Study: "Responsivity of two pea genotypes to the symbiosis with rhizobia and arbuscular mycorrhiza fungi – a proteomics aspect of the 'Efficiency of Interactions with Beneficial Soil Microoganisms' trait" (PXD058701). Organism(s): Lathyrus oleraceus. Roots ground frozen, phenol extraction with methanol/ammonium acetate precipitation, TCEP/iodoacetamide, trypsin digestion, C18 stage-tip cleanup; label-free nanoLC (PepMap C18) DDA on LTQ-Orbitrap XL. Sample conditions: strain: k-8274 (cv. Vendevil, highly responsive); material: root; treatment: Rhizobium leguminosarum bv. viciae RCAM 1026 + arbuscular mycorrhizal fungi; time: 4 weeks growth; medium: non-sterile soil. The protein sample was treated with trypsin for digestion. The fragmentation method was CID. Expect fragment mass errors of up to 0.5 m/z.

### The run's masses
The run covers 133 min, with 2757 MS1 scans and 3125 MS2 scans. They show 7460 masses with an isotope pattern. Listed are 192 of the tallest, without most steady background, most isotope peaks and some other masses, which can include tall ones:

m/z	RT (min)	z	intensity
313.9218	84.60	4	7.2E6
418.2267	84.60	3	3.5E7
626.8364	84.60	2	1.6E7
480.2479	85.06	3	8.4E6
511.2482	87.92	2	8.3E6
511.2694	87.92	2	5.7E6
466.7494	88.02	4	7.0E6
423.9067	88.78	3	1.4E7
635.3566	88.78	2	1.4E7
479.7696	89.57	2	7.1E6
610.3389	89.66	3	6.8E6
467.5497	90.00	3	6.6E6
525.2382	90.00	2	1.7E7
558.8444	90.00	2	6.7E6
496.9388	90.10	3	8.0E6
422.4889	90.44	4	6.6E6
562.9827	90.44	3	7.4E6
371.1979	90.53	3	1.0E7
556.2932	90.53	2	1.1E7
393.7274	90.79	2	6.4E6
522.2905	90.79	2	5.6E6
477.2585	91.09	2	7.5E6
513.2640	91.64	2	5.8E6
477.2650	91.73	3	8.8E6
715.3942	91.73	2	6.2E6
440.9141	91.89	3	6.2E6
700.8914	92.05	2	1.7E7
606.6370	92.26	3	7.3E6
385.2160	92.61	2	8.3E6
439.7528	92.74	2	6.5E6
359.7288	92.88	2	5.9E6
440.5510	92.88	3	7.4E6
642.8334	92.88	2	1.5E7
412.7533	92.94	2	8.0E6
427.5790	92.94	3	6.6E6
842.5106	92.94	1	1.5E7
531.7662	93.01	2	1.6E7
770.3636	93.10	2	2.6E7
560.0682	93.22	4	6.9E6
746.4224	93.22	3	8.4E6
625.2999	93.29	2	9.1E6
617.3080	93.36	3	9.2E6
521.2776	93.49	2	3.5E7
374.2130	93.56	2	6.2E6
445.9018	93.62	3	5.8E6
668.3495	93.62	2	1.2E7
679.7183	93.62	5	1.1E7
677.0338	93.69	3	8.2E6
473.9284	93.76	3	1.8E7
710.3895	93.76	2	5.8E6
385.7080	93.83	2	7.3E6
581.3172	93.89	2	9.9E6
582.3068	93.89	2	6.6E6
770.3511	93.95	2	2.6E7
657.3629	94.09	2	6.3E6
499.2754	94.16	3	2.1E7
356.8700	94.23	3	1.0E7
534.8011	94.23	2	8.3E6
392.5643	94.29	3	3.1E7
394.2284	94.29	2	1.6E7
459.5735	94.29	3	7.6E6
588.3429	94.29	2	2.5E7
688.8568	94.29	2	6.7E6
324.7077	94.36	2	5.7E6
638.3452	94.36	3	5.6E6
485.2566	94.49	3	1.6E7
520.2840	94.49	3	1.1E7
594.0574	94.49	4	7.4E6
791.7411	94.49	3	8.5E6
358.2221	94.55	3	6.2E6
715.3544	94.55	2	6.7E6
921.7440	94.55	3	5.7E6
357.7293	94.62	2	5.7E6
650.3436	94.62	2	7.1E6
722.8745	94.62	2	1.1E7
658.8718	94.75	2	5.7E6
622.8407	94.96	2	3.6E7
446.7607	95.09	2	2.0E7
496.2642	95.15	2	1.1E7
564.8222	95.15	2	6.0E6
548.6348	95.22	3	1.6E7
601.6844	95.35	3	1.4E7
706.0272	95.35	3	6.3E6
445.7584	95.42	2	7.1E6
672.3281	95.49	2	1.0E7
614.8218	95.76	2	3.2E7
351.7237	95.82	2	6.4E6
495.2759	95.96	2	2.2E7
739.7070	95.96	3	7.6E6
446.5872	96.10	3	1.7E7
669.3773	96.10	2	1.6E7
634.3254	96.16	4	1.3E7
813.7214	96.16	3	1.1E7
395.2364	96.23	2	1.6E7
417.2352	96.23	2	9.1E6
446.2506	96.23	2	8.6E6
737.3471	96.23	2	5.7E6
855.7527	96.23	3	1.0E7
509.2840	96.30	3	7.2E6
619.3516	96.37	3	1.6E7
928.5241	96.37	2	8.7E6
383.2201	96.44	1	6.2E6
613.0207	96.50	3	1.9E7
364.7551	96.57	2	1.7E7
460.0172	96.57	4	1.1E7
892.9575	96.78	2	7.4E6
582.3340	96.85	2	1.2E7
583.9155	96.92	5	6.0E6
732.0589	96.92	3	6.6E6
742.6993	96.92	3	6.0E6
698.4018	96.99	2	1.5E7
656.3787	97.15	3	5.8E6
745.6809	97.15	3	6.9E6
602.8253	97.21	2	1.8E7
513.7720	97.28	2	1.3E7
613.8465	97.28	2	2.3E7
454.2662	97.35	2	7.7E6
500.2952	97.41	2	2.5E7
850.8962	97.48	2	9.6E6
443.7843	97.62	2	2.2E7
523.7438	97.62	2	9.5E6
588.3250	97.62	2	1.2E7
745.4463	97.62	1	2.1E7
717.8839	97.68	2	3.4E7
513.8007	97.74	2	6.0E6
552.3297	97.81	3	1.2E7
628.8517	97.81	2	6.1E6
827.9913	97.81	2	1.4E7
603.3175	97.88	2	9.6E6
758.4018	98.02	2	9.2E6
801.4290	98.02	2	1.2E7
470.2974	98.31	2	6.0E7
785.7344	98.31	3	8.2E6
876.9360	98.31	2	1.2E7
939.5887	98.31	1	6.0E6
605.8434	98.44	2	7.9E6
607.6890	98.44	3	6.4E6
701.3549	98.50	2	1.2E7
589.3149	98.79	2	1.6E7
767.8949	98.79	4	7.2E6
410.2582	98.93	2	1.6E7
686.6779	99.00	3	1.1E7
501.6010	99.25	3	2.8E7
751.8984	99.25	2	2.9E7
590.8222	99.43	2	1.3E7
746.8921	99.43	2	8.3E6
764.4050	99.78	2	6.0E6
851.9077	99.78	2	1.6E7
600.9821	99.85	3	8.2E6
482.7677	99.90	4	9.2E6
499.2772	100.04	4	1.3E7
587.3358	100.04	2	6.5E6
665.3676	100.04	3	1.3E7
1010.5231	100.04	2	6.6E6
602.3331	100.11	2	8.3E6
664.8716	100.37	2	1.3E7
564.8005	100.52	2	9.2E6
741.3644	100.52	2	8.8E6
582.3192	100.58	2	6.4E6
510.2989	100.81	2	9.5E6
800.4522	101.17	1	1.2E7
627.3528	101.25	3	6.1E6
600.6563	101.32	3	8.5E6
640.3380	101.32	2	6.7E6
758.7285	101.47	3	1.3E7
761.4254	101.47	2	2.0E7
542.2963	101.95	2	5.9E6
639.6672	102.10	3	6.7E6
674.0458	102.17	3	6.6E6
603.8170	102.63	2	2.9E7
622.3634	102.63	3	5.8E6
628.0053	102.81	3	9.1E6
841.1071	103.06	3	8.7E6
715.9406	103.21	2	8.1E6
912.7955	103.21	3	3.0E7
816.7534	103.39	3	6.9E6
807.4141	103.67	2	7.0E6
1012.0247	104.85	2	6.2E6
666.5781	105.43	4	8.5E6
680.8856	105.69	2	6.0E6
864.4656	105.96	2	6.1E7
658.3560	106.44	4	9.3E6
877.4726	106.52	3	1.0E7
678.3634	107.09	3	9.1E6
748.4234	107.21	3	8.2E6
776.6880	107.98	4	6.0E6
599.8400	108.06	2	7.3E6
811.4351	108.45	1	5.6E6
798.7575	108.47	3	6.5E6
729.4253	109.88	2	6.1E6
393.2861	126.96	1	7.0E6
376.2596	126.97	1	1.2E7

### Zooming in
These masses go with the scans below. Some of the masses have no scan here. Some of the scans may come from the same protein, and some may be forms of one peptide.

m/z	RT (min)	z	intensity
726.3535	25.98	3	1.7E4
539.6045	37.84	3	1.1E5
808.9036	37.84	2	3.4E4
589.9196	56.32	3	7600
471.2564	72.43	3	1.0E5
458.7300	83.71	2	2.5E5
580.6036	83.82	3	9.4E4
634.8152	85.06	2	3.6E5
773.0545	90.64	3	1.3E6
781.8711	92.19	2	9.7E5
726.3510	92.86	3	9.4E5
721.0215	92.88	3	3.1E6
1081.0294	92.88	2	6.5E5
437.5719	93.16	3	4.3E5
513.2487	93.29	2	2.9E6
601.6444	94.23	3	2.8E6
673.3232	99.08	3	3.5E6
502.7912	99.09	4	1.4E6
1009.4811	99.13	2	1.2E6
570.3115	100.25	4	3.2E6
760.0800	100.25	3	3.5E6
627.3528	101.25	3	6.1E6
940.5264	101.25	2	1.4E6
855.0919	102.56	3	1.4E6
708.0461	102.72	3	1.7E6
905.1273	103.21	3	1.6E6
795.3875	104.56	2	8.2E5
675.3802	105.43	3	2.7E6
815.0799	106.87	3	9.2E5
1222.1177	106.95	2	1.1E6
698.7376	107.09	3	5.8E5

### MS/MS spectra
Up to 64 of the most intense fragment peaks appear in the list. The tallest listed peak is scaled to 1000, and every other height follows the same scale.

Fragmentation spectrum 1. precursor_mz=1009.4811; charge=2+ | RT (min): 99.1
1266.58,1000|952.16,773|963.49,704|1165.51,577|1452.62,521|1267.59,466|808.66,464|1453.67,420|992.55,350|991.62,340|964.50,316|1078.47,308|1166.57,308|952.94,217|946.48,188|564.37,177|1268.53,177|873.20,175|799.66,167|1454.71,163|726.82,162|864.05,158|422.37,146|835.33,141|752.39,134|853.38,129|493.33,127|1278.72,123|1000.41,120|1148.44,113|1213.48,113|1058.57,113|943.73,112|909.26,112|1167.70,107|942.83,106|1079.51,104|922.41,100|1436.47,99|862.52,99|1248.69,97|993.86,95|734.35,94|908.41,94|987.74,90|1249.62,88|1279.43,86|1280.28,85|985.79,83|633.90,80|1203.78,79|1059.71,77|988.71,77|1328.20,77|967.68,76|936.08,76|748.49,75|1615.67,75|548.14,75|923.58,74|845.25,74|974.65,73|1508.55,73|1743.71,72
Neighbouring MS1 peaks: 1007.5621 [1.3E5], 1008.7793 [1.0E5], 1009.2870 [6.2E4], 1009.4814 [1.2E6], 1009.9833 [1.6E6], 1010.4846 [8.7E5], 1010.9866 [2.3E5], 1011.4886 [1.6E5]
Putative peptide: DSAEYWTSDTNALAAFKK
Estimated confidence: almost certain
Protein: Lipoxygenase (KIW84_045830, A0A9D4XK01)
Annotation:
y3 422.37
y4 493.33
y5 564.37
y7 748.49
y8 862.52
y9 963.49
y10 1078.47
y11 1165.51
y12 1266.58
y12^2+ 633.90
y13 1452.62
y13^2+ 726.82
y14 1615.67
y14^2+ 808.66
y15^2+ 873.20
y16^2+ 908.41
y17^2+ 952.16
b6 752.39
b7 853.38
b16 1743.71
y8-NH3 845.25
y9-NH3 946.48
y11-NH3 1148.44
y12-H2O 1248.69
y15-H2O^2+ 864.05
b5-H2O 548.14
b6-H2O 734.35
b7-H2O 835.33
b8-H2O 922.41
b13-H2O 1436.47
b14-NH3 1508.55
parent-H2O^2+ 1000.41
b8-H2O iso1 923.58
y9 iso1 964.50
y10 iso1 1079.51
y11 iso1 1166.57
y12-H2O iso1 1249.62
y12 iso1 1267.59
y13 iso1 1453.67

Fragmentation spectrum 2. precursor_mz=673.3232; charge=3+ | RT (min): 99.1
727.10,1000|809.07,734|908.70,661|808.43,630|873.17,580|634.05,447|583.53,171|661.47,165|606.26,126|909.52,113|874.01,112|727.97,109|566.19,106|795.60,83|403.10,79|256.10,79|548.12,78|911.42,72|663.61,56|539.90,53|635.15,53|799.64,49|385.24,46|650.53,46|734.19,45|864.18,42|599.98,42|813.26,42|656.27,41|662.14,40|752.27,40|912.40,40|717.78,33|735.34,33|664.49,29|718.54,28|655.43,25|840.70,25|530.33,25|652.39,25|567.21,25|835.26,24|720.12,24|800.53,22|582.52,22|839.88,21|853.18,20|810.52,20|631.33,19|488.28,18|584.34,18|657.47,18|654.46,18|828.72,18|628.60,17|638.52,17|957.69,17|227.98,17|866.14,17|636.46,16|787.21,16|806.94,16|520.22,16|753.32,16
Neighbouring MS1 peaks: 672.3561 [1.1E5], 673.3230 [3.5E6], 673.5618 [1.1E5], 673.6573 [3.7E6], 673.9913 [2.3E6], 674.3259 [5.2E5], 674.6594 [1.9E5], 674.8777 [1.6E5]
The same neutral mass as scan 1, in a different charge state and at about the same time. Shared peaks include scan 1's b6, y12^2+, y13^2+, y14^2+, y15^2+ and y16^2+.
Putative peptide: DSAEYWTSDTNALAAFKK
Estimated confidence: highly likely
Protein: Lipoxygenase (KIW84_045830, A0A9D4XK01)
Annotation:
y10^2+ 539.90
y11^2+ 583.53
y12^2+ 634.05
y13^2+ 727.10
y14^2+ 808.43
y15^2+ 873.17
y16^2+ 908.70
y16^3+ 606.26
b4 403.10
b5 566.19
b6 752.27
b3-H2O 256.10
b5-H2O 548.12
b6-H2O 734.19
b7-H2O 835.26
b5 iso1 567.21
b6 iso1 753.32

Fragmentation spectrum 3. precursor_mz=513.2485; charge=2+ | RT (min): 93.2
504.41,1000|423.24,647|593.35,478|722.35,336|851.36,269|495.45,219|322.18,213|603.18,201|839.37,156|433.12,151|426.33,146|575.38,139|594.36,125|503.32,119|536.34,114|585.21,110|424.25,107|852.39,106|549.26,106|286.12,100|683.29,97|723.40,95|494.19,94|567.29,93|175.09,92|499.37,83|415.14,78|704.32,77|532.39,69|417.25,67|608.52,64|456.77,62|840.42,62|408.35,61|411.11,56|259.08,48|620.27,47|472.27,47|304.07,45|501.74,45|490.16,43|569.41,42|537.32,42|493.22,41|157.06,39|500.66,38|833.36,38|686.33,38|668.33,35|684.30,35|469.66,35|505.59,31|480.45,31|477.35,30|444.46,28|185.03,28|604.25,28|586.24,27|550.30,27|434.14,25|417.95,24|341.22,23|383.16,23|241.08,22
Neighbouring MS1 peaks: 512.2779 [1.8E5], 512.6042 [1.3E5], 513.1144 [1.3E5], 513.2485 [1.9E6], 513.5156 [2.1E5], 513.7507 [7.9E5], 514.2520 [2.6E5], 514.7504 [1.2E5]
Putative peptide: SSEEGLTFR
Estimated confidence: almost certain
Protein: Lipoxygenase (KIW84_045830, A0A9D4XK01)
Annotation:
y2 322.18
y3 423.24
y4 536.34
y5 593.35
y6 722.35
y7^2+ 426.33
b3 304.07
b4 433.12
b5 490.16
b6 603.18
b3-H2O 286.12
b4-H2O 415.14
b6-H2O 585.21
b7-H2O 686.33
b2 or y1 175.09
y7 or b8 851.36
parent-H2O^2+ 504.41
y3 iso1 424.25
b4 iso1 434.14
y4 iso1 537.32
b6-H2O iso1 586.24
y5 iso1 594.36
b6 iso1 604.25
y6 iso1 723.40

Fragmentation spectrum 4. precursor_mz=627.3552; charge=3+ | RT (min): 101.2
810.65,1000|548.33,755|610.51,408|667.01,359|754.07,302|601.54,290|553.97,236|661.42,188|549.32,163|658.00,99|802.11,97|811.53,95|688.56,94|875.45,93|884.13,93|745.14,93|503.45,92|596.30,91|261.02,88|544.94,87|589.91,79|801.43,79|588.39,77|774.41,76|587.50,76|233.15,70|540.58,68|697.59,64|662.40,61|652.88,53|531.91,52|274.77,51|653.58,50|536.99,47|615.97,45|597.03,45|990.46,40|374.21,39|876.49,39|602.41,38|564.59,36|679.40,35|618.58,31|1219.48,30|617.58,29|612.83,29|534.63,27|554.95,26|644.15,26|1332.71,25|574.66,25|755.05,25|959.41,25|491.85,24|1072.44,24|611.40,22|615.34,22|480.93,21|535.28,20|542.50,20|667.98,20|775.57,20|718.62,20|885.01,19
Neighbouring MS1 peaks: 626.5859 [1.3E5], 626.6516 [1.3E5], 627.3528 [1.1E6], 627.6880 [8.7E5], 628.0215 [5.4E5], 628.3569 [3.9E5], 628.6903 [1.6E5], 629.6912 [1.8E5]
Putative peptide: LFLLEHHDTIIPYLR
Estimated confidence: almost certain
Protein: Lipoxygenase (KIW84_045830, A0A9D4XK01)
Annotation:
y4 548.33
y4^2+ 274.77
y5 661.42
y6 774.41
y7 875.45
y8 990.46
y11^2+ 697.59
y12^2+ 754.07
y13^2+ 810.65
y14^2+ 884.13
b2 261.02
b3 374.21
b8^2+ 503.45
b9^2+ 553.97
b10 1219.48
b10^2+ 610.51
b11 1332.71
b11^2+ 667.01
y11-H2O^2+ 688.56
y12-H2O^2+ 745.14
b9-H2O^2+ 544.94
b10-H2O^2+ 601.54
b11-H2O^2+ 658.00
a2 233.15
y4 iso1 549.32
y5 iso1 662.40
y6 iso1 775.57
y7 iso1 876.49

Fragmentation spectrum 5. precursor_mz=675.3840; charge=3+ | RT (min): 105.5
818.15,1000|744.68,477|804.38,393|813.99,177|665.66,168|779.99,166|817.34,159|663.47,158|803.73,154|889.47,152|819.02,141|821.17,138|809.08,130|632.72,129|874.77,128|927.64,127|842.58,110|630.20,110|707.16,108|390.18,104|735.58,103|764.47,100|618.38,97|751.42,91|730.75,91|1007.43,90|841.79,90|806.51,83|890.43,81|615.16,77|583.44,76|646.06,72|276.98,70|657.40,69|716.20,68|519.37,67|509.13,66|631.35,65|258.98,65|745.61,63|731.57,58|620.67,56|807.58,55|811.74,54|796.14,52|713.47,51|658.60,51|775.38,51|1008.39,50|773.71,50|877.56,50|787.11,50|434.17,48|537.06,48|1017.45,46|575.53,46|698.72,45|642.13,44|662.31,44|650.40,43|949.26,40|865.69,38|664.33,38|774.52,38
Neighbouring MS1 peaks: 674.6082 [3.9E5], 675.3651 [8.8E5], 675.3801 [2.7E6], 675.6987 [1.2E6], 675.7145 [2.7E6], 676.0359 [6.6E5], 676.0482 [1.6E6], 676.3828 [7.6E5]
Putative peptide: [+42.0106]-SFLFGGDKIKGTLVLMQK
Estimated confidence: highly likely
Protein: Lipoxygenase (KIW84_045830, A0A9D4XK01)
Annotation:
y5 618.38
y8 889.47
y9 1017.45
y11^2+ 630.20
y13^2+ 716.20
y14^2+ 744.68
y15^2+ 818.15
y16^2+ 874.77
y17^3+ 632.72
b2 276.98
b3 390.18
b9 1007.43
y6-H2O 713.47
y14-H2O^2+ 735.58
y15-H2O^2+ 809.08
y8 iso1 890.43
b9 iso1 1008.39

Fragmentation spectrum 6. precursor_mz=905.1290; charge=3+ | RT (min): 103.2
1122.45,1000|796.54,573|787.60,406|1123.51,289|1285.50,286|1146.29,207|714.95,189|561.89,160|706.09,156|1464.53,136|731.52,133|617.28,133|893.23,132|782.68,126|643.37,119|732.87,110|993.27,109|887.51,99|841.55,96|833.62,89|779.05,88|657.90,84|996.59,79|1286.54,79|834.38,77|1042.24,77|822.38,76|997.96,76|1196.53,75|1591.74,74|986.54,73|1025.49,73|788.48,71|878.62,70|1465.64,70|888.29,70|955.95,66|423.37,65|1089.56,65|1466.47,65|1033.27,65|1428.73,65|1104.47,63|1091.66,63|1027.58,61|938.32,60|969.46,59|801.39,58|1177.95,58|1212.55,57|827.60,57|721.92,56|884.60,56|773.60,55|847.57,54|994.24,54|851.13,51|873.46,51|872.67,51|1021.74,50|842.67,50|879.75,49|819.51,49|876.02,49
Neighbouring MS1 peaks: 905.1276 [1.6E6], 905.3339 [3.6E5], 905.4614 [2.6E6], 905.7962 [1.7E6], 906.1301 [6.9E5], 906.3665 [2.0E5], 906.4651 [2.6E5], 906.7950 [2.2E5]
Putative peptide: NRVGPVSMPYTLLYPSSEEGLTFR
Estimated confidence: almost certain
Protein: Lipoxygenase (KIW84_045830, A0A9D4XK01)
Annotation:
y9 1025.49
y10 1122.45
y10^2+ 561.89
y11 1285.50
y11^2+ 643.37
b8 841.55
b13 1428.73
b13^2+ 714.95
b14 1591.74
b14^2+ 796.54
b18^2+ 996.59
b20^2+ 1089.56
b21^2+ 1146.29
b22^2+ 1196.53
y10-H2O 1104.47
b13-H2O^2+ 706.09
b14-H2O^2+ 787.60
b8 iso1 842.67
y10 iso1 1123.51
y11 iso1 1286.54

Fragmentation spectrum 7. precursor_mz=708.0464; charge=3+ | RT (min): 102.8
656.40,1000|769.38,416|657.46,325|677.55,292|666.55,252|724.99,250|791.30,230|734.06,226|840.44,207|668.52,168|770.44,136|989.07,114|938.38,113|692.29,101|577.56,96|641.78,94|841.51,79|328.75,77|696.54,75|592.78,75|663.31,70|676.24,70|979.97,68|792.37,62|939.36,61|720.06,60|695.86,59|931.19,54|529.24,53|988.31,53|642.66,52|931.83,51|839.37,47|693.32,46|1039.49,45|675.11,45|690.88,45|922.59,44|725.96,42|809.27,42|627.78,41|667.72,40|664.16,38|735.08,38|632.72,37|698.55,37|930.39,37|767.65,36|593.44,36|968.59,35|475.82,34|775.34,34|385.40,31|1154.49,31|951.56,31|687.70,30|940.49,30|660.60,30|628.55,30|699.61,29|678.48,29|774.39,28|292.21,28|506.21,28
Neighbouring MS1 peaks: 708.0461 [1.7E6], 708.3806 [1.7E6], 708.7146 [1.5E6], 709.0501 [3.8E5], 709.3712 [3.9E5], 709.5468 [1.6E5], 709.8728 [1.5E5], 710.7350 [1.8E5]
Putative peptide: VYKDWVFTDQALPADLIK
Estimated confidence: almost certain
Protein: Lipoxygenase (KIW84_045830, A0A9D4XK01)
Annotation:
y6 656.40
y7 769.38
y8 840.44
y9 968.59
y11^2+ 592.78
y12^2+ 666.55
y16^2+ 930.39
b4 506.21
b5 692.29
b6 791.30
b7 938.38
b8 1039.49
b9 1154.49
b9^2+ 577.56
b10^2+ 641.78
b11^2+ 677.55
b12^2+ 734.06
b11-H2O^2+ 668.52
b12-H2O^2+ 724.99
y6 iso1 657.46
b5 iso1 693.32
y7 iso1 770.44
b6 iso1 792.37
y8 iso1 841.51
b7 iso1 939.36

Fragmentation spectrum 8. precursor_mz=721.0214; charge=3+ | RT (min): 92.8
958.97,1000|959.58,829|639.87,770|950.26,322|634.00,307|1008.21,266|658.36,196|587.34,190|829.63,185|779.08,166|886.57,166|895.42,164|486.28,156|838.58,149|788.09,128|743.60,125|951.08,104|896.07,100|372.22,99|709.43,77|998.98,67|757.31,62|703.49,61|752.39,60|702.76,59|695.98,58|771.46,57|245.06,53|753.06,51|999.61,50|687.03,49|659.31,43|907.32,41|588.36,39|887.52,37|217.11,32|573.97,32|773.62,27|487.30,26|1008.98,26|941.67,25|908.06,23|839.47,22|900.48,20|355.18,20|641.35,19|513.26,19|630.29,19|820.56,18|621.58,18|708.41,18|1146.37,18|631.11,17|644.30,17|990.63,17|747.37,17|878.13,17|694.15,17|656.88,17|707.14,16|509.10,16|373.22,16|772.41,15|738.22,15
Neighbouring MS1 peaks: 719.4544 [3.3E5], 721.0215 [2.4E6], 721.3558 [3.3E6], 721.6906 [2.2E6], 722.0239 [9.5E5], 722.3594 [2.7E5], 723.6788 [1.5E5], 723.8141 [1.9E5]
Putative peptide: LMPEKGTPEYDELATNPQK
Estimated confidence: almost certain
Protein: Lipoxygenase (KIW84_045830, A0A9D4XK01)
Annotation:
y3 372.22
y4 486.28
y5 587.34
y6 658.36
y7 771.46
y8 900.48
y12^2+ 702.76
y17^2+ 958.97
y17^3+ 639.87
b2 245.06
b7 757.31
b10^2+ 573.97
b12^2+ 695.98
b13^2+ 752.39
b14^2+ 788.09
b15^2+ 838.58
b16^2+ 895.42
b18^2+ 1008.21
y17-H2O^2+ 950.26
b13-H2O^2+ 743.60
b14-H2O^2+ 779.08
b15-H2O^2+ 829.63
b16-H2O^2+ 886.57
b18-H2O^2+ 998.98
a2 217.11
y17-H2O^3+ or y17-NH3^3+ 634.00
y3 iso1 373.22
y4 iso1 487.30
y5 iso1 588.36
y6 iso1 659.31
y7 iso1 772.41

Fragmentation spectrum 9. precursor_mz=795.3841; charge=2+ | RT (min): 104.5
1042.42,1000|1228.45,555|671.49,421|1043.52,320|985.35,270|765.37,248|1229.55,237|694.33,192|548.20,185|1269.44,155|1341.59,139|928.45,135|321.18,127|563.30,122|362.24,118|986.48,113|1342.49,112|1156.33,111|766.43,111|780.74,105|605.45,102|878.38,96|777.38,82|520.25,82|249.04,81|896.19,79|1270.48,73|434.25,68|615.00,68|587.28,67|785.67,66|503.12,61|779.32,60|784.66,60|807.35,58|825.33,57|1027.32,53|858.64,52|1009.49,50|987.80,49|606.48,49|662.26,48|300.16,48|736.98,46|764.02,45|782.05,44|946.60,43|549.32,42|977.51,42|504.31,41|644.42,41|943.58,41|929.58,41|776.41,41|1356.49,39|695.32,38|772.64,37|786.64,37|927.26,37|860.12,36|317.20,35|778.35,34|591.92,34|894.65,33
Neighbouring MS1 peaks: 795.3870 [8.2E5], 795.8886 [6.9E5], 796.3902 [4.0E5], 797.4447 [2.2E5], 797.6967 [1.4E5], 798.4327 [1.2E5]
Putative peptide: TFLWGGYAMEISSK
Estimated confidence: almost certain
Protein: Lipoxygenase (KIW84_045830, A0A9D4XK01)
Annotation:
y3 321.18
y4 434.25
y5 563.30
y6 694.33
y7 765.37
y8 928.45
y9 985.35
y10 1042.42
y11 1228.45
y12 1341.59
y12^2+ 671.49
b2 249.04
b3 362.24
b4 548.20
b5 605.45
b6 662.26
b7 825.33
b8 896.19
b9 1027.32
b10 1156.33
b11 1269.44
b12 1356.49
b5-H2O 587.28
b6-H2O 644.42
b7-H2O 807.35
b8-H2O 878.38
b9-H2O 1009.49
a4 520.25
b4 iso1 549.32
b5 iso1 606.48
y6 iso1 695.32
y7 iso1 766.43
y8 iso1 929.58
y9 iso1 986.48
y10 iso1 1043.52
y11 iso1 1229.55
b11 iso1 1270.48
y12 iso1 1342.49

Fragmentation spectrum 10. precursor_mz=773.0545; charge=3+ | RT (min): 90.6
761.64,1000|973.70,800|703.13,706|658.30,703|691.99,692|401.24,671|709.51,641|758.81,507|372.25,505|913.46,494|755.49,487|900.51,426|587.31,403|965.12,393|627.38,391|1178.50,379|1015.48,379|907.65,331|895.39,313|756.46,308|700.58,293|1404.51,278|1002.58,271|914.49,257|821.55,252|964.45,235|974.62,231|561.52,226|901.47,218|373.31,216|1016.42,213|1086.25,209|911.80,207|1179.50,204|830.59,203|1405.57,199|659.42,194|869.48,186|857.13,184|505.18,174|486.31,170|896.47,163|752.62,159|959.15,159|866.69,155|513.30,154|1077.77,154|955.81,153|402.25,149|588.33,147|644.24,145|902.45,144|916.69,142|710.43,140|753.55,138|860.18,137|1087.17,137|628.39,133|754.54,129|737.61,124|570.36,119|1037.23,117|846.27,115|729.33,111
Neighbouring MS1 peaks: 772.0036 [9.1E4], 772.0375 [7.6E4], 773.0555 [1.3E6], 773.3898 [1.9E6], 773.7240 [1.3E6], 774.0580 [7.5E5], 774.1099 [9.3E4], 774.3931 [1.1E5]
Relative to scan 8, this peptide measures about 156.10 Da heavier. Recurring here: that scan's y3, y4, y5, y6, y8, y12^2+ and y17^2+. Moved by the same mass, divided by the ion's charge: that scan's b2 to 401.24 (b3 here), b7 to 913.46 (b8 here), b13^2+ to 830.59 (b14^2+ here), b15^2+ to 916.69 (b16^2+ here), b16^2+ to 973.70 (b17^2+ here).
Putative peptide: RLMPEKGTPEYDELATNPQK
Estimated confidence: almost certain
Protein: Lipoxygenase (KIW84_045830, A0A9D4XK01)
Annotation:
y3 372.25
y4 486.31
y5 587.31
y6 658.30
y8 900.51
y9 1015.48
y10 1178.50
y12 1404.51
y12^2+ 703.13
y15^2+ 846.27
y17^2+ 959.15
b3 401.24
b5 627.38
b6 755.49
b8 913.46
b12^2+ 709.51
b14^2+ 830.59
b16^2+ 916.69
b17^2+ 973.70
b19^2+ 1086.25
b10-H2O^2+ 561.52
b14-H2O^2+ 821.55
b15-H2O^2+ 857.13
b16-H2O^2+ 907.65
b17-H2O^2+ 964.45
b10^2+ or y5-NH3 570.36
b3 iso1 402.25
y5 iso1 588.33
b5 iso1 628.39
y6 iso1 659.42
b6 iso1 756.46
y8 iso1 901.47
b8 iso1 914.49
y9 iso1 1016.42
y10 iso1 1179.50
y12 iso1 1405.57

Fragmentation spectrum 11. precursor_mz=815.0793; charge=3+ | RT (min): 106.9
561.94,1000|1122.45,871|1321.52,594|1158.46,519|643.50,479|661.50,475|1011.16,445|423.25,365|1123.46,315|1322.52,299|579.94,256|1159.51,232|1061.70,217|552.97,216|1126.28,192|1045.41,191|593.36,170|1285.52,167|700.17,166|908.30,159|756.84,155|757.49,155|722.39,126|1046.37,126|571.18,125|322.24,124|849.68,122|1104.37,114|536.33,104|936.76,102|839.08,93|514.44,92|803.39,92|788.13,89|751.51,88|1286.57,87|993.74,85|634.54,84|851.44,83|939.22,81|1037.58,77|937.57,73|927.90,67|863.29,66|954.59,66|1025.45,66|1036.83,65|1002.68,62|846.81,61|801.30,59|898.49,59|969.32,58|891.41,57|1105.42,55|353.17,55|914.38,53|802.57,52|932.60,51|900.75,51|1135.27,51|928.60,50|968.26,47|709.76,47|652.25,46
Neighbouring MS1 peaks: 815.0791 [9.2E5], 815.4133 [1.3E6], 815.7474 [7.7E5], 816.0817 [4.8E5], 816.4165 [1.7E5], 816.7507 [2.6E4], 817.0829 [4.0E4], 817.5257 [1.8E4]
Compared with scan 6, the neutral mass is about 270.15 Da lighter. Recurring here: scan 6's y9, y10, y10^2+, y11 and y11^2+. Moved by the same mass, divided by the ion's charge: scan 6's b8 to 571.18 (b6 here), b13 to 1158.46 (b11 here), b13^2+ to 579.94 (b11^2+ here), b14 to 1321.52 (b12 here), b14^2+ to 661.50 (b12^2+ here).
Putative peptide: VGPVSMPYTLLYPSSEEGLTFR
Estimated confidence: almost certain
Protein: Lipoxygenase (KIW84_045830, A0A9D4XK01)
Annotation:
y2 322.24
y3 423.25
y4 536.33
y5 593.36
y6 722.39
y7 851.44
y9 1025.45
y10 1122.45
y10^2+ 561.94
y11 1285.52
y11^2+ 643.50
y12^2+ 700.17
y13^2+ 756.84
y16^2+ 936.76
b4 353.17
b6 571.18
b9 932.60
b10 1045.41
b11 1158.46
b11^2+ 579.94
b12 1321.52
b12^2+ 661.50
b13^2+ 709.76
b18^2+ 954.59
b19^2+ 1011.16
b20^2+ 1061.70
y10-H2O 1104.37
y16-H2O^2+ 927.90
b9-H2O 914.38
b12-H2O^2+ 652.25
a8 803.39
b10 iso1 1046.37
y10 iso1 1123.46
b11 iso1 1159.51
y11 iso1 1286.57
b12 iso1 1322.52

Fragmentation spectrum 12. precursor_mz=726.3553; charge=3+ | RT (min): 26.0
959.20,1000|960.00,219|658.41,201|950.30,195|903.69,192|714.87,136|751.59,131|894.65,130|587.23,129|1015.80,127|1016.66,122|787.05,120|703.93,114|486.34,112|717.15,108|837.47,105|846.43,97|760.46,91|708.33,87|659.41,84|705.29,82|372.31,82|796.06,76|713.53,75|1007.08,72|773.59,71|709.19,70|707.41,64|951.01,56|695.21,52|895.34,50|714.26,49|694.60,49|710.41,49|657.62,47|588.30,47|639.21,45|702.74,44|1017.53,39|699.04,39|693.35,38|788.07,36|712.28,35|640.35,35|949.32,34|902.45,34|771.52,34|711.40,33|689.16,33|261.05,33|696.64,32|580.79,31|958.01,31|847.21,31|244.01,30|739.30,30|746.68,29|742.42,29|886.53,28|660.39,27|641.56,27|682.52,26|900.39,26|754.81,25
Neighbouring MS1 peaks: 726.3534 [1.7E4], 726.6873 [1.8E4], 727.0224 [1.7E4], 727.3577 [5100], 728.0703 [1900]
Against scan 8, the neutral mass is about 16.00 Da heavier. Shared peaks include that scan's y3, y4, y5, y6, y7 and y17^2+. Shifted by that mass, divided by the ion's charge: that scan's b12^2+ to 703.93, b13^2+ to 760.46, b14^2+ to 796.06, b16^2+ to 903.69.
Putative peptide: LM[+15.9949]PEKGTPEYDELATNPQK
Estimated confidence: almost certain
Protein: Lipoxygenase (KIW84_045830, A0A9D4XK01)
Annotation:
y3 372.31
y4 486.34
y5 587.23
y6 658.41
y7 771.52
y17^2+ 959.20
b12^2+ 703.93
b13^2+ 760.46
b14^2+ 796.06
b16^2+ 903.69
b13-H2O^2+ 751.59
b14-H2O^2+ 787.05
b16-H2O^2+ 894.65
y5 iso1 588.30
y6 iso1 659.41

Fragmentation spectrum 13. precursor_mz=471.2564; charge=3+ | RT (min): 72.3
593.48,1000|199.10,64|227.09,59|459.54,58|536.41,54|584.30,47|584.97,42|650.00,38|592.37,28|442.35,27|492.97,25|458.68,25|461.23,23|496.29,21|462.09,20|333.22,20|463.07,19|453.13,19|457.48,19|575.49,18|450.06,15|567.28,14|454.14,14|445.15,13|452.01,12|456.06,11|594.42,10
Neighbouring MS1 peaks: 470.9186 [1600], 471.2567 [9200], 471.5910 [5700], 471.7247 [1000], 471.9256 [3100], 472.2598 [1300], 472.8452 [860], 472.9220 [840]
Putative peptide: LINSTSTKAYASR
Estimated confidence: almost certain
Protein: Lipoxygenase (KIW84_045830, A0A9D4XK01)
Annotation:
y4 496.29
y8^2+ 442.35
y9^2+ 492.97
y10^2+ 536.41
y11^2+ 593.48
y12^2+ 650.00
b2 227.09
b9^2+ 458.68
a2 199.10

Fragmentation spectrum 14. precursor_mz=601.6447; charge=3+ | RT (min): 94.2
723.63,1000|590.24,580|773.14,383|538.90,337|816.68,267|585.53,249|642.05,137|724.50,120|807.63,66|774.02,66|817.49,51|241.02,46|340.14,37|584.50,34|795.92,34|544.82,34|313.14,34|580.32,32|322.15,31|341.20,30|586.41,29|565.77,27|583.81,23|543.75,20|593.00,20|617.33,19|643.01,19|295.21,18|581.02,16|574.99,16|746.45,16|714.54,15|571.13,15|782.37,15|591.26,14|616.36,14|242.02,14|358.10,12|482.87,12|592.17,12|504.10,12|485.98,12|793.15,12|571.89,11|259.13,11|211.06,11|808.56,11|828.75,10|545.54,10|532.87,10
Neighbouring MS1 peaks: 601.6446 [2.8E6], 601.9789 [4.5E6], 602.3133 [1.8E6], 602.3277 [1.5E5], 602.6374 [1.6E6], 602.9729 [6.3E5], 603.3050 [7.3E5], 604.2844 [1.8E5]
Putative peptide: GNSVYIPRDEAFGHLK
Estimated confidence: highly likely
Protein: Lipoxygenase (KIW84_045830, A0A9D4XK01)
Annotation:
y10^2+ 585.53
y11^2+ 642.05
y12^2+ 723.63
y13^2+ 773.14
y14^2+ 816.68
y14^3+ 544.82
y14-H2O^2+ 807.63
y14-H2O^3+ 538.90
b3-H2O 241.02
b4-H2O 340.14

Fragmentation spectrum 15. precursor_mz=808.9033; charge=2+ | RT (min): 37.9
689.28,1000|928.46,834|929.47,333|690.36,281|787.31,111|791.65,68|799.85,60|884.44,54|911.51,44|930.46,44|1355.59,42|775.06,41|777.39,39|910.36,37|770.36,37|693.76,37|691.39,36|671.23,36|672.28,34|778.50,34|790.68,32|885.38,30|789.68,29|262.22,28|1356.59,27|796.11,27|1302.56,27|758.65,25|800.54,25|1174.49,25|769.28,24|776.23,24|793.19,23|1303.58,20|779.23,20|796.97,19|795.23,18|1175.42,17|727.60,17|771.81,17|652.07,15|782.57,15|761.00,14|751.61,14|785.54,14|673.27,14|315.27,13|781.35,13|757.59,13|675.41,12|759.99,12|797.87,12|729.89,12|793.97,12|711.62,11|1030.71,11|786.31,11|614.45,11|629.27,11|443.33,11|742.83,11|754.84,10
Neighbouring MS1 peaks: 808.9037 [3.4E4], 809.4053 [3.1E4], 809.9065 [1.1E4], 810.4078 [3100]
Putative peptide: TGRKPTATDPNSESR
Estimated confidence: highly likely
Protein: Lipoxygenase (KIW84_045830, A0A9D4XK01)
Annotation:
y2 262.22
y6 689.28
y11 1174.49
y12 1302.56
b9 928.46
b13 1355.59
y6-H2O 671.23
y7-NH3 787.31
b9-H2O 910.36
b9-NH3 911.51
parent-H2O^2+ 799.85
y6 iso1 690.36
b9 iso1 929.47
y11 iso1 1175.42
y12 iso1 1303.58
b13 iso1 1356.59

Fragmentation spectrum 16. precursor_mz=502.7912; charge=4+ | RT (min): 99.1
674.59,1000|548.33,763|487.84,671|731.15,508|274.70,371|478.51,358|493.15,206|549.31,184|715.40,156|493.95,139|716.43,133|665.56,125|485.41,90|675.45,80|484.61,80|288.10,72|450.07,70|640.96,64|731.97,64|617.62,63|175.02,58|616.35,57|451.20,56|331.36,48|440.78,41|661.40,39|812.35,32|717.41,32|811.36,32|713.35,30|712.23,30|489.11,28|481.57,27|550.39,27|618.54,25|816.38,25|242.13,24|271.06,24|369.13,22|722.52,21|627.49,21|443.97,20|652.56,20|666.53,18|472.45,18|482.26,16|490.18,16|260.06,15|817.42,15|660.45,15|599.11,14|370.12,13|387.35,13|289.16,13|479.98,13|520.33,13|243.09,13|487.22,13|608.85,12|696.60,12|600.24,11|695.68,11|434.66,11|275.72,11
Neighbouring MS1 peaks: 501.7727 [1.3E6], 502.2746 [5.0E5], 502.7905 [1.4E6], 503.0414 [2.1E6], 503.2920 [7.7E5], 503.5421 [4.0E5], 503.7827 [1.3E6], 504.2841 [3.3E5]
Compared with scan 4, this peptide measures about 128.09 Da heavier. Recurring here: that scan's y4, y4^2+ and y5. Moved by the same mass, divided by the ion's charge: scan 4's b10^2+ to 674.59 (b11^2+ here), b11^2+ to 731.15 (b12^2+ here).
Putative peptide: KLFLLEHHDTIIPYLR
Estimated confidence: almost certain
Protein: Lipoxygenase (KIW84_045830, A0A9D4XK01)
Annotation:
y1 175.02
y2 288.10
y4 548.33
y4^2+ 274.70
y5 661.40
b2 242.13
b11^2+ 674.59
b12^2+ 731.15
b12^3+ 487.84
b4-NH3 485.41
b11-H2O^2+ 665.56
y4 iso1 549.31

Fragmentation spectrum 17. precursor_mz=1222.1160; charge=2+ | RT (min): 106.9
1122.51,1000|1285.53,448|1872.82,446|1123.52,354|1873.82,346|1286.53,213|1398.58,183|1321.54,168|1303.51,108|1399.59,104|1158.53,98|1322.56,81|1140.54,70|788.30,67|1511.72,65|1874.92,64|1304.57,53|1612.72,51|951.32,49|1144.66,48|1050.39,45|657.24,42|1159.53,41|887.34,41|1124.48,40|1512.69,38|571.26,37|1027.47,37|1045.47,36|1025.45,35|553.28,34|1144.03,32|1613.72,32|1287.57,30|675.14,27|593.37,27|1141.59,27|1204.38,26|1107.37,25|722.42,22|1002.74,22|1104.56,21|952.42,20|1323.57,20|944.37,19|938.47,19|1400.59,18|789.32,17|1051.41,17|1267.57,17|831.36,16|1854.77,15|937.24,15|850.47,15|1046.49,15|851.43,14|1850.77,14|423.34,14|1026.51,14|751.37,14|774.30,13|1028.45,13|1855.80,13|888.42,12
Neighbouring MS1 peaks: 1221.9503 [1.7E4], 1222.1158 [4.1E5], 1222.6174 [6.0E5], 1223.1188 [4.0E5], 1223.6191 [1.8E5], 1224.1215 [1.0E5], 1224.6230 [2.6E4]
The same neutral mass as scan 11, at another charge and at about the same time. Shared peaks include that scan's b10, b11, b12, y5, y6, y9, y10 and y11.
Putative peptide: VGPVSMPYTLLYPSSEEGLTFR
Estimated confidence: almost certain
Protein: Lipoxygenase (KIW84_045830, A0A9D4XK01)
Annotation:
y5 593.37
y6 722.42
y8 938.47
y9 1025.45
y10 1122.51
y11 1285.53
y12 1398.58
y13 1511.72
y14 1612.72
y16 1872.82
y20^2+ 1144.03
b6 571.26
b8 831.36
b10 1045.47
b11 1158.53
b12 1321.54
b17 1850.77
y10-H2O 1104.56
b6-H2O 553.28
b10-H2O 1027.47
b11-H2O 1140.54
b12-H2O 1303.51
y9 iso1 1026.51
b10-H2O iso1 1028.45
b10 iso1 1046.49
y10 iso1 1123.52
b11-H2O iso1 1141.59
b11 iso1 1159.53
y11 iso1 1286.53
b12 iso1 1322.56
y12 iso1 1399.59
y13 iso1 1512.69
y14 iso1 1613.72
y16 iso1 1873.82

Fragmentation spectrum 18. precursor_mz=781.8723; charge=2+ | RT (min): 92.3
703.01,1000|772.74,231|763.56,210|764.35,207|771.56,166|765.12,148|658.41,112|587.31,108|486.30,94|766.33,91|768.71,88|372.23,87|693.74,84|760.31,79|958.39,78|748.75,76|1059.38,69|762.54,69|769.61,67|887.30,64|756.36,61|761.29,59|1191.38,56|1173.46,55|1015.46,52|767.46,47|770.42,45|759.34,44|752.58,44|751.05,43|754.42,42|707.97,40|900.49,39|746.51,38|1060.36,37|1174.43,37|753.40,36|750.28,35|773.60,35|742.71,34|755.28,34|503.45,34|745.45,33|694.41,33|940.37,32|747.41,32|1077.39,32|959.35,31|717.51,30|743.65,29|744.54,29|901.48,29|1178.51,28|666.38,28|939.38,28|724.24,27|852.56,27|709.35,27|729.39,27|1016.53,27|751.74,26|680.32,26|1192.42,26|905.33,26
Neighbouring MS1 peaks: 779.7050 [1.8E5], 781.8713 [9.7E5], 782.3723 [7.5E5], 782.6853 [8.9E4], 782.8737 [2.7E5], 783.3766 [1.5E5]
Against scan 8, this peptide measures about 598.31 Da lighter. The peaks in common include that scan's y3, y4, y5, y6, y7, y8 and y12^2+.
Putative peptide: GTPEYDELATNPQK
Estimated confidence: almost certain
Protein: Lipoxygenase (KIW84_045830, A0A9D4XK01)
Annotation:
y3 372.23
y4 486.30
y5 587.31
y6 658.41
y7 771.56
y8 900.49
y9 1015.46
y10 1178.51
y12^2+ 703.01
b8 905.33
b10 1077.39
b11 1191.38
y7-NH3 754.42
y12-H2O^2+ 693.74
b8-H2O 887.30
b9-H2O 958.39
b10-H2O 1059.38
b11-H2O 1173.46
parent-H2O^2+ 772.74
y8 iso1 901.48
b9-H2O iso1 959.35
y9 iso1 1016.53
b10-H2O iso1 1060.36
b11 iso1 1192.42

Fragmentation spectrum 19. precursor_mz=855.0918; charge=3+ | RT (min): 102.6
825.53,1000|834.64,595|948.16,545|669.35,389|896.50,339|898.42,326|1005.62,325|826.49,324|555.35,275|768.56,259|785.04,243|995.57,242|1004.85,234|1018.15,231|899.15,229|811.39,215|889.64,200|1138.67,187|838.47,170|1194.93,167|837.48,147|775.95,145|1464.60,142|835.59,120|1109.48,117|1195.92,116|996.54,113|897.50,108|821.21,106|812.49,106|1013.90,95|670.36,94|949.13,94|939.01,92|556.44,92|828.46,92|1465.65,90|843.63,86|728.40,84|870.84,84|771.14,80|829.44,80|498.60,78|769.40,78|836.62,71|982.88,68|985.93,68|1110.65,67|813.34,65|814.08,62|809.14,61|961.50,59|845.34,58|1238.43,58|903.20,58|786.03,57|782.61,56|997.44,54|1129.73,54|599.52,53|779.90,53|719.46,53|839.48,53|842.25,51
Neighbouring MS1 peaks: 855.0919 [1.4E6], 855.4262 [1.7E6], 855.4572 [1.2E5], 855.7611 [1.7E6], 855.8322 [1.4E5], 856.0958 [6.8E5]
Putative peptide: SAWM[+15.9949]TDEEFGREIVAGVNPGLIR
Estimated confidence: almost certain
Protein: Lipoxygenase (KIW84_045830, A0A9D4XK01)
Annotation:
y5 555.35
y6 669.35
y7 768.56
y8 825.53
y9 896.50
y10 995.57
y18^2+ 985.93
b12^2+ 728.40
b13^2+ 785.04
b14^2+ 834.64
b16^2+ 898.42
b17^2+ 948.16
b18^2+ 1004.85
b21^2+ 1138.67
b12-H2O^2+ 719.46
b13-H2O^2+ 775.95
b17-H2O^2+ 939.01
y5 iso1 556.44
y6 iso1 670.36
y7 iso1 769.40
y8 iso1 826.49
y9 iso1 897.50
y10 iso1 996.54

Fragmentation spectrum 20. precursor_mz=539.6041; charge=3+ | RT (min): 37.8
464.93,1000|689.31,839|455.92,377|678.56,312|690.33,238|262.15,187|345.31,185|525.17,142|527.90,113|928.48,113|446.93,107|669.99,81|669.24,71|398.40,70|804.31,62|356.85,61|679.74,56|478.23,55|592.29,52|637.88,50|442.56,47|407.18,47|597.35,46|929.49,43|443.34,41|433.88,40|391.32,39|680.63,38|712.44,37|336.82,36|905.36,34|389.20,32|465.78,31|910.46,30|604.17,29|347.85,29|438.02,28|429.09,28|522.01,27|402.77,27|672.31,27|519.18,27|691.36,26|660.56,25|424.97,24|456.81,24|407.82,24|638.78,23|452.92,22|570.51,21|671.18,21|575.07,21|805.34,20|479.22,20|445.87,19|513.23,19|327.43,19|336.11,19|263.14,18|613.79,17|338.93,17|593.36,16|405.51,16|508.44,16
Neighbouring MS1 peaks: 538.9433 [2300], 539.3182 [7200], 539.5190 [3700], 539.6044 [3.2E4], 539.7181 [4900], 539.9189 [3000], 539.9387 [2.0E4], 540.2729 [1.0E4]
Same neutral mass as scan 15, at another charge and at about the same time. Recurring here: scan 15's b9, y2 and y6.
Putative peptide: TGRKPTATDPNSESR
Estimated confidence: almost certain
Protein: Lipoxygenase (KIW84_045830, A0A9D4XK01)
Annotation:
y2 262.15
y3 391.32
y4 478.23
y5 592.29
y6 689.31
y6^2+ 345.31
y7 804.31
y7^2+ 402.77
y8 905.36
b7 712.44
b7^2+ 356.85
b8^2+ 407.18
b9 928.48
b9^2+ 464.93
b13^2+ 678.56
y6-NH3 672.31
b9-H2O 910.46
b9-H2O^2+ 455.92
b13-H2O^3+ or b13-NH3^3+ 446.93
y4 iso1 479.22
y5 iso1 593.36
y6 iso1 690.33
y7 iso1 805.34
b9 iso1 929.49

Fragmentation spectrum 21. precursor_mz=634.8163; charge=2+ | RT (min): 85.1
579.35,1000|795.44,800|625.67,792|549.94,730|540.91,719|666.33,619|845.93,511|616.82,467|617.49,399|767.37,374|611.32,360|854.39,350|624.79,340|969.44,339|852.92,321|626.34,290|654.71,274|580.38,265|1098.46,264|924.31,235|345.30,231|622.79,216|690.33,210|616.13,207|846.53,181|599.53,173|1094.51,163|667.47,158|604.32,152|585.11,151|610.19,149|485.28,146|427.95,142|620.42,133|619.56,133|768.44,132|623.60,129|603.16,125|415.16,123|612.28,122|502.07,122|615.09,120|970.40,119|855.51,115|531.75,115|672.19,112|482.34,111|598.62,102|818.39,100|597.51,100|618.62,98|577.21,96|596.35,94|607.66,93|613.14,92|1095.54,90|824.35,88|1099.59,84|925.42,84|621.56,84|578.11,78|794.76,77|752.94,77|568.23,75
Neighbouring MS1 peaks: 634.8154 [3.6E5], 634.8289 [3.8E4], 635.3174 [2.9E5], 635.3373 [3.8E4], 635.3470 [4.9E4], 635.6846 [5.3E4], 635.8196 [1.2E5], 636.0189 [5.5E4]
Putative peptide: AVEDSTSPHGLR
Estimated confidence: almost certain
Protein: Lipoxygenase (KIW84_045830, A0A9D4XK01)
Annotation:
y3 345.30
y4 482.34
y5 579.35
y6 666.33
y7 767.37
y8 854.39
y9 969.44
y9^2+ 485.28
y10 1098.46
y10^2+ 549.94
b4 415.16
b5 502.07
b6 603.16
b7 690.33
b9 924.31
b11 1094.51
b7-H2O 672.19
parent-H2O^2+ 625.67
y5 iso1 580.38
y6 iso1 667.47
y7 iso1 768.44
y8 iso1 855.51
b9 iso1 925.42
y9 iso1 970.40
b11 iso1 1095.54
y10 iso1 1099.59

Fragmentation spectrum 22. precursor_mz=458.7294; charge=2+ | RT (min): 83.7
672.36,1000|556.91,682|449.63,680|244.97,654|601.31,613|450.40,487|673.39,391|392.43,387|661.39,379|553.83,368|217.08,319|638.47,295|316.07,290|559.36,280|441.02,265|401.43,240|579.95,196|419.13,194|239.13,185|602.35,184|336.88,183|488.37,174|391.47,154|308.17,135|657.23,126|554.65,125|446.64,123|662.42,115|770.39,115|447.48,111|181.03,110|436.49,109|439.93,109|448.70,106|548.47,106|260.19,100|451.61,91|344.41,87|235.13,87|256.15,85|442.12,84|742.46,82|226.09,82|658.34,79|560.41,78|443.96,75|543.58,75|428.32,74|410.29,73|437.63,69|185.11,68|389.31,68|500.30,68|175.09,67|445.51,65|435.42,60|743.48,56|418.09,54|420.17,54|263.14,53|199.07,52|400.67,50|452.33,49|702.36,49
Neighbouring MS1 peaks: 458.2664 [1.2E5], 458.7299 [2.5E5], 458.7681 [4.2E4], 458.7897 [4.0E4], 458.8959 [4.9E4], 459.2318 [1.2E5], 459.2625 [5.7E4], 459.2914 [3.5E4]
Putative peptide: DEAFGHLK
Estimated confidence: highly likely
Protein: Lipoxygenase (KIW84_045830, A0A9D4XK01)
Annotation:
y2 260.19
y5 601.31
y6 672.36
y6^2+ 336.88
y7^2+ 401.43
b2 244.97
b3 316.07
b6 657.23
b7 770.39
a2 217.08
parent-H2O^2+ 449.63
y5 iso1 602.35
y6 iso1 673.39

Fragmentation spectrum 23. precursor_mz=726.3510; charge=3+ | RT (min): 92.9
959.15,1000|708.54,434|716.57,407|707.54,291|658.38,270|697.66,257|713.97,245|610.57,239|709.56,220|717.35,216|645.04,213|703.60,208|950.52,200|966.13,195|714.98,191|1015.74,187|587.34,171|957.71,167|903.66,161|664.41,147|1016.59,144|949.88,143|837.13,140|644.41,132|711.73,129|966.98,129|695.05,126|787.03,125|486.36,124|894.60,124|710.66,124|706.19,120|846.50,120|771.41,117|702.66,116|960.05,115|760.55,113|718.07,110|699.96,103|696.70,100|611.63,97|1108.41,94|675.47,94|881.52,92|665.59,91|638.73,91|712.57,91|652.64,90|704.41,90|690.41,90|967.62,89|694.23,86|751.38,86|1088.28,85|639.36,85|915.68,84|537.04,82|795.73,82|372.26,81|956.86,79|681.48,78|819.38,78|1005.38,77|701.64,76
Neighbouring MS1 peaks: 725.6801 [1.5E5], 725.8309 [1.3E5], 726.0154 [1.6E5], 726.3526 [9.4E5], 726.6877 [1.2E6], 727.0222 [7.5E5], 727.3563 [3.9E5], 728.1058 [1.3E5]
Same precursor as scan 12, but 67 min later. The peaks in common include that scan's b13^2+, b16^2+, y3, y4, y5, y6, y7 and y17^2+.
Putative peptide: LM[+15.9949]PEKGTPEYDELATNPQK
Estimated confidence: almost certain
Protein: Lipoxygenase (KIW84_045830, A0A9D4XK01)
Annotation:
y3 372.26
y4 486.36
y5 587.34
y6 658.38
y7 771.41
y17^2+ 959.15
b11^2+ 639.36
b13^2+ 760.55
b16^2+ 903.66

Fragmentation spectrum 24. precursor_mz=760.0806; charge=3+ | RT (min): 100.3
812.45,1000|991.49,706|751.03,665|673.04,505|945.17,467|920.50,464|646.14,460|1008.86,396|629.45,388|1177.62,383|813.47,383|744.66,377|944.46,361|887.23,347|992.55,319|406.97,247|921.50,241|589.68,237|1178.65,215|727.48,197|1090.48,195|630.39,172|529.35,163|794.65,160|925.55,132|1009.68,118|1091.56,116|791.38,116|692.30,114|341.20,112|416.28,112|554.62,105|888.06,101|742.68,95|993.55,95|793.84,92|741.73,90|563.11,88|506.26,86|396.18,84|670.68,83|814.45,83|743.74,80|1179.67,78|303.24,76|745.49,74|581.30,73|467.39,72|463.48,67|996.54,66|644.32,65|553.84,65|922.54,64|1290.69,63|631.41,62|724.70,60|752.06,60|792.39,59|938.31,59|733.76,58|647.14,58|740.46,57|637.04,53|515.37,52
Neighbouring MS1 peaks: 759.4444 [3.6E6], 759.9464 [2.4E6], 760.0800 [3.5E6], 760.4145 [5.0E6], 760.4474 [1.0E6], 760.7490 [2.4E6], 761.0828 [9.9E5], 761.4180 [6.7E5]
Against scan 7, this peptide measures about 156.10 Da heavier. Shared peaks include that scan's b4, b5, b6, b7 and b12^2+. Shifted by that mass, divided by the ion's charge: that scan's y6 to 812.45 (y7 here), y7 to 925.55 (y8 here), y8 to 996.54 (y9 here), y11^2+ to 670.68 (y12^2+ here), y12^2+ to 744.66 (y13^2+ here).
Putative peptide: VYKDWVFTDQALPADLIKR
Estimated confidence: almost certain
Protein: Lipoxygenase (KIW84_045830, A0A9D4XK01)
Annotation:
y2 303.24
y3 416.28
y4 529.35
y5 644.32
y7 812.45
y7^2+ 406.97
y8 925.55
y8^2+ 463.48
y9 996.54
y10^2+ 563.11
y12^2+ 670.68
y13^2+ 744.66
y14^2+ 793.84
y15^2+ 887.23
y16^2+ 944.46
y17^2+ 1008.86
y17^3+ 673.04
y18^2+ 1090.48
b4 506.26
b5 692.30
b6 791.38
b6^2+ 396.18
b7 938.31
b12^2+ 733.76
y10-H2O^2+ 553.84
b7-H2O 920.50
b6 iso1 792.39
y7 iso1 813.47
b7-H2O iso1 921.50

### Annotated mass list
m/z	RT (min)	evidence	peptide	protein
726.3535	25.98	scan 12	LM[+15.9949]PEKGTPEYDELATNPQK	Lipoxygenase (A0A9D4XK01)
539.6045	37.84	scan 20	TGRKPTATDPNSESR	Lipoxygenase (A0A9D4XK01)
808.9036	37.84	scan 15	TGRKPTATDPNSESR	Lipoxygenase (A0A9D4XK01)
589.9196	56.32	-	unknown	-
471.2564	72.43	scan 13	LINSTSTKAYASR	Lipoxygenase (A0A9D4XK01)
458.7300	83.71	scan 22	DEAFGHLK	Lipoxygenase (A0A9D4XK01)
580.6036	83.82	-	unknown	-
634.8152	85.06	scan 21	AVEDSTSPHGLR	Lipoxygenase (A0A9D4XK01)
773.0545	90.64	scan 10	RLMPEKGTPEYDELATNPQK	Lipoxygenase (A0A9D4XK01)
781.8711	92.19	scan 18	GTPEYDELATNPQK	Lipoxygenase (A0A9D4XK01)
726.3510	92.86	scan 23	LM[+15.9949]PEKGTPEYDELATNPQK	Lipoxygenase (A0A9D4XK01)
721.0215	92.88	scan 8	LMPEKGTPEYDELATNPQK	Lipoxygenase (A0A9D4XK01)
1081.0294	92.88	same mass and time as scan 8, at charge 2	LMPEKGTPEYDELATNPQK	Lipoxygenase (A0A9D4XK01)
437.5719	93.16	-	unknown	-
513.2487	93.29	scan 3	SSEEGLTFR	Lipoxygenase (A0A9D4XK01)
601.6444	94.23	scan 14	GNSVYIPRDEAFGHLK	Lipoxygenase (A0A9D4XK01)
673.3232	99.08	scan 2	DSAEYWTSDTNALAAFKK	Lipoxygenase (A0A9D4XK01)
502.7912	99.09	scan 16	KLFLLEHHDTIIPYLR	Lipoxygenase (A0A9D4XK01)
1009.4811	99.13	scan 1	DSAEYWTSDTNALAAFKK	Lipoxygenase (A0A9D4XK01)
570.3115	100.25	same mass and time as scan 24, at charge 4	VYKDWVFTDQALPADLIKR	Lipoxygenase (A0A9D4XK01)
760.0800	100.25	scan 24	VYKDWVFTDQALPADLIKR	Lipoxygenase (A0A9D4XK01)
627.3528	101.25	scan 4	LFLLEHHDTIIPYLR	Lipoxygenase (A0A9D4XK01)
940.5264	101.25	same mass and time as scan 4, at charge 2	LFLLEHHDTIIPYLR	Lipoxygenase (A0A9D4XK01)
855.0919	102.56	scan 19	SAWM[+15.9949]TDEEFGREIVAGVNPGLIR	Lipoxygenase (A0A9D4XK01)
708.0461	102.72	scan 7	VYKDWVFTDQALPADLIK	Lipoxygenase (A0A9D4XK01)
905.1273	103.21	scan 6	NRVGPVSMPYTLLYPSSEEGLTFR	Lipoxygenase (A0A9D4XK01)
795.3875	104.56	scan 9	TFLWGGYAMEISSK	Lipoxygenase (A0A9D4XK01)
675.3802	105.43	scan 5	[+42.0106]-SFLFGGDKIKGTLVLMQK	Lipoxygenase (A0A9D4XK01)
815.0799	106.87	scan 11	VGPVSMPYTLLYPSSEEGLTFR	Lipoxygenase (A0A9D4XK01)
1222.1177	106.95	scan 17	VGPVSMPYTLLYPSSEEGLTFR	Lipoxygenase (A0A9D4XK01)
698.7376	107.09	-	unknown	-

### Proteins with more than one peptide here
- Scans 1, 2, 3, 4, 5, 6, 7, 8, 9, 10, 11, 12, 13, 14, 15, 16, 17, 18, 19, 20, 21, 22, 23 and 24: 19 peptides of Lipoxygenase (KIW84_045830, A0A9D4XK01). These scans cover residues 39-56, 273-303, 391-413, 459-487, 611-643, 646-657, 768-787, 823-840 and 863-886 of its 894 residues.